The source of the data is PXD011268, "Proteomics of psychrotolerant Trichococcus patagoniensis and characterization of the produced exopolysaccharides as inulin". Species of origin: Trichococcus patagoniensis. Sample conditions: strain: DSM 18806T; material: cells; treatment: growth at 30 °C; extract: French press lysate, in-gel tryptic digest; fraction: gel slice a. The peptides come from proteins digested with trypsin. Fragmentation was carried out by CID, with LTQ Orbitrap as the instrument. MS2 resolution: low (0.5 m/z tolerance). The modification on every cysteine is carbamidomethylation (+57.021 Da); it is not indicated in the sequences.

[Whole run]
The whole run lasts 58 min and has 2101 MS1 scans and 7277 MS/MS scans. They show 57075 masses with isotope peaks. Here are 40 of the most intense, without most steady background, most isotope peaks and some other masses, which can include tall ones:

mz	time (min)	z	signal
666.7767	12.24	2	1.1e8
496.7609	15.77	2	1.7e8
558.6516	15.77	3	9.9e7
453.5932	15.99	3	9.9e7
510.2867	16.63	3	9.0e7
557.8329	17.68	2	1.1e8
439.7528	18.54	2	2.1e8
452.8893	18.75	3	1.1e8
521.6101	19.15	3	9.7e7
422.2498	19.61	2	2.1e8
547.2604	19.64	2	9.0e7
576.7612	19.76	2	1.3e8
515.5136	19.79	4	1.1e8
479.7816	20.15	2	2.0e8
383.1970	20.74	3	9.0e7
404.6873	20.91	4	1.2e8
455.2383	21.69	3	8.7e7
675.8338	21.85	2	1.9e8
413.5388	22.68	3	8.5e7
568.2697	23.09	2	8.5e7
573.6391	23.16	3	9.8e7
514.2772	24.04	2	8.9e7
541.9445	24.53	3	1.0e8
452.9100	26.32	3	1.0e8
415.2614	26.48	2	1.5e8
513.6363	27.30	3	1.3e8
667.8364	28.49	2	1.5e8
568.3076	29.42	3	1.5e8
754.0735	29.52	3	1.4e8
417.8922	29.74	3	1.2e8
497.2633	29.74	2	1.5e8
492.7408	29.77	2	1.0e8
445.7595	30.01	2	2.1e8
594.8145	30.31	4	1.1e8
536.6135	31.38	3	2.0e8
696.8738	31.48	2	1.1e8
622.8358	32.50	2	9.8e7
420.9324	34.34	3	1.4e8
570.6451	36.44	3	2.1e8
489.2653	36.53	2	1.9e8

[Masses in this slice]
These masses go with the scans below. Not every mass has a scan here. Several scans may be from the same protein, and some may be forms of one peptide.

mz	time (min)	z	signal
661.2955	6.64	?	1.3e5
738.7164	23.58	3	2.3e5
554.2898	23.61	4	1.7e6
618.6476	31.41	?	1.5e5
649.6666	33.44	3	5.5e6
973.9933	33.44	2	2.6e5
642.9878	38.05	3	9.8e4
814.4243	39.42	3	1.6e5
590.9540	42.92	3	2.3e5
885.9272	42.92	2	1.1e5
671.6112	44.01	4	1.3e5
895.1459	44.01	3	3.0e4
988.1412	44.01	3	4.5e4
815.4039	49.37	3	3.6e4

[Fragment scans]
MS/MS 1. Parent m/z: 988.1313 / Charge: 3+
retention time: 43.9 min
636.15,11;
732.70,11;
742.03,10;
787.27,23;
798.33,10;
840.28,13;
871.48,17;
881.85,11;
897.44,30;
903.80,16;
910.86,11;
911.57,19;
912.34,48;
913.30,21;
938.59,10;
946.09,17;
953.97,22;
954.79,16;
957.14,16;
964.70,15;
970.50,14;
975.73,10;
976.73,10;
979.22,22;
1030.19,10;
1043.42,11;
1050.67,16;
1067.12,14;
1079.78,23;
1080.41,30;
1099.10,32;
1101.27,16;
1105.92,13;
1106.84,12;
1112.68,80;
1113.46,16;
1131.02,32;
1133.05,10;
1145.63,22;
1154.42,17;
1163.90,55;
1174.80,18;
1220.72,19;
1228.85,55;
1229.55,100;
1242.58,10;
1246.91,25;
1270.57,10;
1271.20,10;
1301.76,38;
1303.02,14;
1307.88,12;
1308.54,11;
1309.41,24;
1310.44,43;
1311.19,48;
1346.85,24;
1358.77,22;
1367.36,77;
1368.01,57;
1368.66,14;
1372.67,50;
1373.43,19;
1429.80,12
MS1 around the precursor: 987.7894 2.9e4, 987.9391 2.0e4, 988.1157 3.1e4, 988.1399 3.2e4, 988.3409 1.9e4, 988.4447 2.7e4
Call: NLNYMELDFTKFNSLTNEGDHMEAK via the M+1 peak
How sure: fairly confident
Alternatives: none found
Protein: Septation ring formation regulator EzrA (ezrA, A0A2T5IR57)
Annotation: 787.27 [y7] | 911.57 [y16²⁺] | 1099.10 [y19²⁺ +LDF] | 1163.90 [y20²⁺ +E] | 1229.55 [y21²⁺ +M] | 1310.44 [y22²⁺ +Y] | 1367.36 [y23²⁺ +N] | 912.34 [y23³⁺] | 636.15 [b5] | 1242.58 [b21²⁺] | 1372.67 [b23²⁺ +ME]

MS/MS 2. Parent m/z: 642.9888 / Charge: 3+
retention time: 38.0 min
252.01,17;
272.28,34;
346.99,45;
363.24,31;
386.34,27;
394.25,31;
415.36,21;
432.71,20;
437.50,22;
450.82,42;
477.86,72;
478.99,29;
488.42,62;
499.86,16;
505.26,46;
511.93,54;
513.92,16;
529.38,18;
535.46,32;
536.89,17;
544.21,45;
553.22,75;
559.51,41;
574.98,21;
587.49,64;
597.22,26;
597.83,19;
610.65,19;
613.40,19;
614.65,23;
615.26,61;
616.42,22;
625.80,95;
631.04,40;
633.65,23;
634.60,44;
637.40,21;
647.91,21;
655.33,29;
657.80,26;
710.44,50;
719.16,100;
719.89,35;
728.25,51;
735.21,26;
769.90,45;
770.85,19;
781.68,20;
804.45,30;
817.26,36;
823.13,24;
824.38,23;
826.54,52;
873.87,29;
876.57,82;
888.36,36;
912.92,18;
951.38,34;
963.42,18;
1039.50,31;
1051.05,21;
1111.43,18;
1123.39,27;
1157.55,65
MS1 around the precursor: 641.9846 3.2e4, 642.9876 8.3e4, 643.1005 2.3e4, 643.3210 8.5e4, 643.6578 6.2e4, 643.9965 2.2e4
Call: RTYESWQATWQTITR
How sure: confident
Alternatives: none found
Protein: Septation ring formation regulator EzrA (ezrA, A0A2T5IR57)
Annotation: 804.45 [y6] | 951.38 [b7] | 511.93 [b8²⁺ +A] | 1123.39 [b9 +T] | 655.33 [b10²⁺ +W] | 719.16 [b11²⁺ +Q] | 769.90 [b12²⁺ +T] | 826.54 [b13²⁺ +I] | 553.22 [y9²⁺ or b9-H2O²⁺]

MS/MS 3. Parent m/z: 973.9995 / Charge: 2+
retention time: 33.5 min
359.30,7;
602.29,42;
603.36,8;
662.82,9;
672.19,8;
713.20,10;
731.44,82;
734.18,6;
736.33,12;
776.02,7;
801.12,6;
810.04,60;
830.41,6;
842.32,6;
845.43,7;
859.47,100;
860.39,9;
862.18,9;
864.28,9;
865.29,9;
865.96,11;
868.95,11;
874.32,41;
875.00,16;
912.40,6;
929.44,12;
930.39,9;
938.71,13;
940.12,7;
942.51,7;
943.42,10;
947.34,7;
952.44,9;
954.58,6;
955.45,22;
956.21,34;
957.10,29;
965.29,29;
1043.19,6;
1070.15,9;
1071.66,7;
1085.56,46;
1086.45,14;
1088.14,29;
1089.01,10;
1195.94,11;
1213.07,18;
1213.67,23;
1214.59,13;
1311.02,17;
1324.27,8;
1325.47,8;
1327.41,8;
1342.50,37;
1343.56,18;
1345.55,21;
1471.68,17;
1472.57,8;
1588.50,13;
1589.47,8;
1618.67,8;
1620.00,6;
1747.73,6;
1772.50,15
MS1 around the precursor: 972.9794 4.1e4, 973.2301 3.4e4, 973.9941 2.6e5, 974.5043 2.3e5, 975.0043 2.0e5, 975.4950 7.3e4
Call: AQEFEEQLLKENEALR
How sure: confident
Alternatives: none found
Protein: Septation ring formation regulator EzrA (ezrA, A0A2T5IR57)
Annotation: 359.30 [y3 +ALR] | 602.29 [y5 +NE] | 731.44 [y6 +E] | 859.47 [y7 +K] | 1085.56 [y9 +LL] | 1213.67 [y10 +Q] | 1342.50 [y11 +E] | 672.19 [y11²⁺] | 1471.68 [y12 +E] | 736.33 [y12²⁺] | 1618.67 [y13 +F] | 810.04 [y13²⁺] | 1747.73 [y14 +E] | 874.32 [y14²⁺] | 938.71 [y15²⁺ +Q] | 734.18 [b6] | 862.18 [b7 +Q] | 1345.55 [b11] | 1588.50 [b13 +NE] | 830.41 [b14²⁺ +A] | 713.20 [y6-H2O] | 842.32 [y7-NH3] | 954.58 [y8-H2O] | 955.45 [y8-NH3] | 662.82 [y11-H2O²⁺] | 929.44 [y15-H2O²⁺] | 845.43 [b7-NH3] | 947.34 [a8] | 603.36 [y5+i] | 860.39 [y7+i] | 1086.45 [y9+i] | 1214.59 [y10+i] | 1343.56 [y11+i] | 1472.57 [y12+i] | 1589.47 [b13+i]

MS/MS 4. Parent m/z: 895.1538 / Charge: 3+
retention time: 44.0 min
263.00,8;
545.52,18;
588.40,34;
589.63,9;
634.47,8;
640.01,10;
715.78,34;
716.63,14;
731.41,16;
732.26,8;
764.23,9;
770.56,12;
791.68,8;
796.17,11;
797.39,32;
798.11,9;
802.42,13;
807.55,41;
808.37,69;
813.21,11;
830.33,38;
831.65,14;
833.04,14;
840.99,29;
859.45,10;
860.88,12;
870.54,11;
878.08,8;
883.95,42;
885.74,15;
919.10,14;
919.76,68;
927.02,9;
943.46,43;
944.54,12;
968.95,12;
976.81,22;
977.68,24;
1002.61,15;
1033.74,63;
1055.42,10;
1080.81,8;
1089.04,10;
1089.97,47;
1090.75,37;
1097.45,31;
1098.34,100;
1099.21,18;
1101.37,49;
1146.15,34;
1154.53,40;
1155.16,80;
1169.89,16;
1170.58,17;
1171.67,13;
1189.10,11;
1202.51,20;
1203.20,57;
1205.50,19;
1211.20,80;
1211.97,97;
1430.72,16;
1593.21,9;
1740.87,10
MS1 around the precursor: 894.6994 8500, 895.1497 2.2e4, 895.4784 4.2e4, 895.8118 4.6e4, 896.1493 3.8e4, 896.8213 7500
Call: YVLLEIDRVSQNYFLNKNELGR
How sure: confident
Alternatives: none found
Protein: Septation ring formation regulator EzrA (ezrA, A0A2T5IR57)
Annotation: 588.40 [y5] | 830.33 [y7 +NK] | 943.46 [y8 +L] | 791.68 [y13²⁺] | 919.76 [y15²⁺ +RV] | 976.81 [y16²⁺ +D] | 1033.74 [y17²⁺ +I] | 1098.34 [y18²⁺ +E] | 1154.53 [y19²⁺ +L] | 1211.20 [y20²⁺ +L] | 840.99 [y21³⁺ +V] | 263.00 [b2 +YV] | 731.41 [b6] | 1002.61 [b8 +DR] | 1101.37 [b9 +V] | 1430.72 [b12 +SQN] | 715.78 [b12²⁺] | 797.39 [b13²⁺ +Y] | 1740.87 [b14 +F] | 1169.89 [b19²⁺] | 1089.04 [y18-H2O²⁺] | 732.26 [b6+i] | 944.54 [y8+i]

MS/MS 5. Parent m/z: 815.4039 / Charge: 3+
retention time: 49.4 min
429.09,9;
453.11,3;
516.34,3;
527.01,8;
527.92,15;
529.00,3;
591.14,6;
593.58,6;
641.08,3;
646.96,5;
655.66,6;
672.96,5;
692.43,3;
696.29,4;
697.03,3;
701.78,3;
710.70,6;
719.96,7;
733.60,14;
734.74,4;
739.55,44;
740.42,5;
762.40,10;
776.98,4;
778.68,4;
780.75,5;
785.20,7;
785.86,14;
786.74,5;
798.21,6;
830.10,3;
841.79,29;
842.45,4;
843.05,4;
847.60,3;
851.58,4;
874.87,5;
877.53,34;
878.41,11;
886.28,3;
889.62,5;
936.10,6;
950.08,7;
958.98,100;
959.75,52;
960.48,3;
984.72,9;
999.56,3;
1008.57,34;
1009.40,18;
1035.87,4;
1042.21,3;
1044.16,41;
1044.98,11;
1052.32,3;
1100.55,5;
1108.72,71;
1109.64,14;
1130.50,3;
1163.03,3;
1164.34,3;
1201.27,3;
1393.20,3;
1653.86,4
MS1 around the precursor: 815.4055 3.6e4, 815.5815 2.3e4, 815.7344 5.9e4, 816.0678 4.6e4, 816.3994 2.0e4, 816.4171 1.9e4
Call: DIEAVYAIMEKEMEAKDFVGR
How sure: confident
Alternatives: none found
Protein: Septation ring formation regulator EzrA (ezrA, A0A2T5IR57)
Annotation: 719.96 [y12²⁺] | 785.86 [y13²⁺ +M] | 841.79 [y14²⁺ +I] | 877.53 [y15²⁺ +A] | 958.98 [y16²⁺ +Y] | 1008.57 [y17²⁺ +V] | 1044.16 [y18²⁺ +A] | 1108.72 [y19²⁺ +E] | 739.55 [y19³⁺] | 429.09 [b4] | 697.03 [b12²⁺] | 733.60 [y19-H2O³⁺] | 762.40 [b7 or b13²⁺]

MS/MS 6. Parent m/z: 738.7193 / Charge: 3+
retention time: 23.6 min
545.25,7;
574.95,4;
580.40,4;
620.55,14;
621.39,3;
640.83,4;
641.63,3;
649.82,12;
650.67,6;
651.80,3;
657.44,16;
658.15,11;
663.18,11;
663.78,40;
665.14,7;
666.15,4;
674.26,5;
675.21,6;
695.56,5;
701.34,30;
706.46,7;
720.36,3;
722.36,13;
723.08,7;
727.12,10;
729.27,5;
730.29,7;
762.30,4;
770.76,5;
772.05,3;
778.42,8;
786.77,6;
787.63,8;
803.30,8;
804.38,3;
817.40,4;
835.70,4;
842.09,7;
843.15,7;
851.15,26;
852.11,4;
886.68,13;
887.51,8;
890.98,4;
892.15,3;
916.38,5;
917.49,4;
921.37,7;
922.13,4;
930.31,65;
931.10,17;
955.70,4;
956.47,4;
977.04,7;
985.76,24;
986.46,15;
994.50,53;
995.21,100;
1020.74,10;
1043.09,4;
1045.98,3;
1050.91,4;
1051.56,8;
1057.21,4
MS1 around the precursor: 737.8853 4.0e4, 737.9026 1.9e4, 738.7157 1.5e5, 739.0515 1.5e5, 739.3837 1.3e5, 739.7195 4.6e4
Call: LLESAQENRKELEEIQER
How sure: confident
Alternatives: none found
Protein: Septation ring formation regulator EzrA (ezrA, A0A2T5IR57)
Annotation: 545.25 [y4] | 674.26 [y5 +E] | 803.30 [y6 +E] | 916.38 [y7 +L] | 722.36 [y11²⁺] | 851.15 [y13²⁺ +QE] | 886.68 [y14²⁺ +A] | 930.31 [y15²⁺ +S] | 620.55 [y15³⁺] | 994.50 [y16²⁺ +E] | 663.78 [y16³⁺] | 701.34 [y17³⁺ +L] | 649.82 [b11²⁺] | 1020.74 [b17²⁺] | 804.38 [y6+i]

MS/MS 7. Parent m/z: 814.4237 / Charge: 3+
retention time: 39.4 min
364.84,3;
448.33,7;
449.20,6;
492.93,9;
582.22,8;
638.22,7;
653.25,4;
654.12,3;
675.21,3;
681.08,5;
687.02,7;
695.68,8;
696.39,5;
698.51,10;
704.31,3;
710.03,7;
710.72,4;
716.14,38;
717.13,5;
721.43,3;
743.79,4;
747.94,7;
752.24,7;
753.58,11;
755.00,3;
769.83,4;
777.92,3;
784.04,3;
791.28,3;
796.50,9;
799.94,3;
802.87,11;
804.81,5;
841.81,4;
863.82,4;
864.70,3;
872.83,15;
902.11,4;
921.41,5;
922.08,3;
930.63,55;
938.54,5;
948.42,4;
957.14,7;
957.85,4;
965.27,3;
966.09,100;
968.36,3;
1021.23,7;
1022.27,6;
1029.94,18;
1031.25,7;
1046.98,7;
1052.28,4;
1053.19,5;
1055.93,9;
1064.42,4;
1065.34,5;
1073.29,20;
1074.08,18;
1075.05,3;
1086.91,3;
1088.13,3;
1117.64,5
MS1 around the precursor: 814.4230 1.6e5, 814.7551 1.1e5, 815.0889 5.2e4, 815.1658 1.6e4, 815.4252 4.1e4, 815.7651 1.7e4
Call: (pyro)-QAISQADQLIDETKNSVEKVNK
How sure: fairly confident
Alternatives: none found
Protein: Septation ring formation regulator EzrA (ezrA, A0A2T5IR57)
Annotation: 695.68 [y12²⁺] | 872.83 [y15²⁺ +QLI] | 930.63 [y16²⁺ +D] | 966.09 [y17²⁺ +A] | 1029.94 [y18²⁺ +Q] | 1073.29 [y19²⁺ +S] | 582.22 [b6] | 938.54 [b9 +DQL] | 698.51 [y6-H2O] | 716.14 [y19³⁺ or y6]

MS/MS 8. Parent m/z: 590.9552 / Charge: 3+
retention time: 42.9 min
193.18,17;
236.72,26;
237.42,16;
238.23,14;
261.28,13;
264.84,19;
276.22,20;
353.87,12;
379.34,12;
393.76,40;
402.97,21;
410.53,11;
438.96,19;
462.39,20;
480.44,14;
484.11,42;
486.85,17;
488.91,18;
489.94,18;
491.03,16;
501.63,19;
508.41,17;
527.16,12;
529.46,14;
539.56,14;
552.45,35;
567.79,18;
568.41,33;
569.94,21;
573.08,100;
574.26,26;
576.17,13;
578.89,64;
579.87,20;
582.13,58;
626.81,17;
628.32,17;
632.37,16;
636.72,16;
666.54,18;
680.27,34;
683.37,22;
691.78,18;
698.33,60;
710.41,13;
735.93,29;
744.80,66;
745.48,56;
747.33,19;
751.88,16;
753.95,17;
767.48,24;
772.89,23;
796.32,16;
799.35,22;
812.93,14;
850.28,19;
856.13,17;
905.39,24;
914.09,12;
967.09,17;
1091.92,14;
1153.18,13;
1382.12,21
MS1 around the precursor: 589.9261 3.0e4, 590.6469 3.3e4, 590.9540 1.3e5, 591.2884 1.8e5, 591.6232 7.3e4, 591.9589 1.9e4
Call: TYESWQATWQTITR
How sure: confident
Alternatives: none found
Protein: Septation ring formation regulator EzrA (ezrA, A0A2T5IR57)
Annotation: 905.39 [y7] | 488.91 [y8²⁺ +A] | 552.45 [y9²⁺ +Q] | 753.95 [y12²⁺ +ESW] | 264.84 [b2 +TY] | 393.76 [b3 +E] | 967.09 [b8] | 484.11 [b8²⁺] | 1153.18 [b9 +W] | 691.78 [b11²⁺ +QT] | 680.27 [y11-H2O²⁺] | 744.80 [y12-H2O²⁺] | 568.41 [b9-H2O²⁺]

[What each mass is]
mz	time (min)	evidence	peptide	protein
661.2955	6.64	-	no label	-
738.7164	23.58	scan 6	LLESAQENRKELEEIQER	ezrA
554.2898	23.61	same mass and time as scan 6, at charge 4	LLESAQENRKELEEIQER	ezrA
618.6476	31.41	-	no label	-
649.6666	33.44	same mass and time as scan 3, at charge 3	AQEFEEQLLKENEALR	ezrA
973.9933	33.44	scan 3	AQEFEEQLLKENEALR	ezrA
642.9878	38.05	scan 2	RTYESWQATWQTITR	ezrA
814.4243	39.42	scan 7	(pyro)-QAISQADQLIDETKNSVEKVNK	ezrA
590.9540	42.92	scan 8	TYESWQATWQTITR	ezrA
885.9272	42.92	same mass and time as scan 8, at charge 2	TYESWQATWQTITR	ezrA
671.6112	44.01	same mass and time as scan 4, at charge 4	YVLLEIDRVSQNYFLNKNELGR	ezrA
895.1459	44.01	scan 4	YVLLEIDRVSQNYFLNKNELGR	ezrA
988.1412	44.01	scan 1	NLNYMELDFTKFNSLTNEGDHMEAK via the M+1 peak	ezrA
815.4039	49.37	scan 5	DIEAVYAIMEKEMEAKDFVGR	ezrA

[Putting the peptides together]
- Scans 1, 2, 3, 4, 5, 6, 7 and 8: 8 peptides of Septation ring formation regulator EzrA (ezrA, A0A2T5IR57). These scans cover residues 65-79, 106-127, 132-149, 174-198, 291-311 and 329-366 of its 572 residues.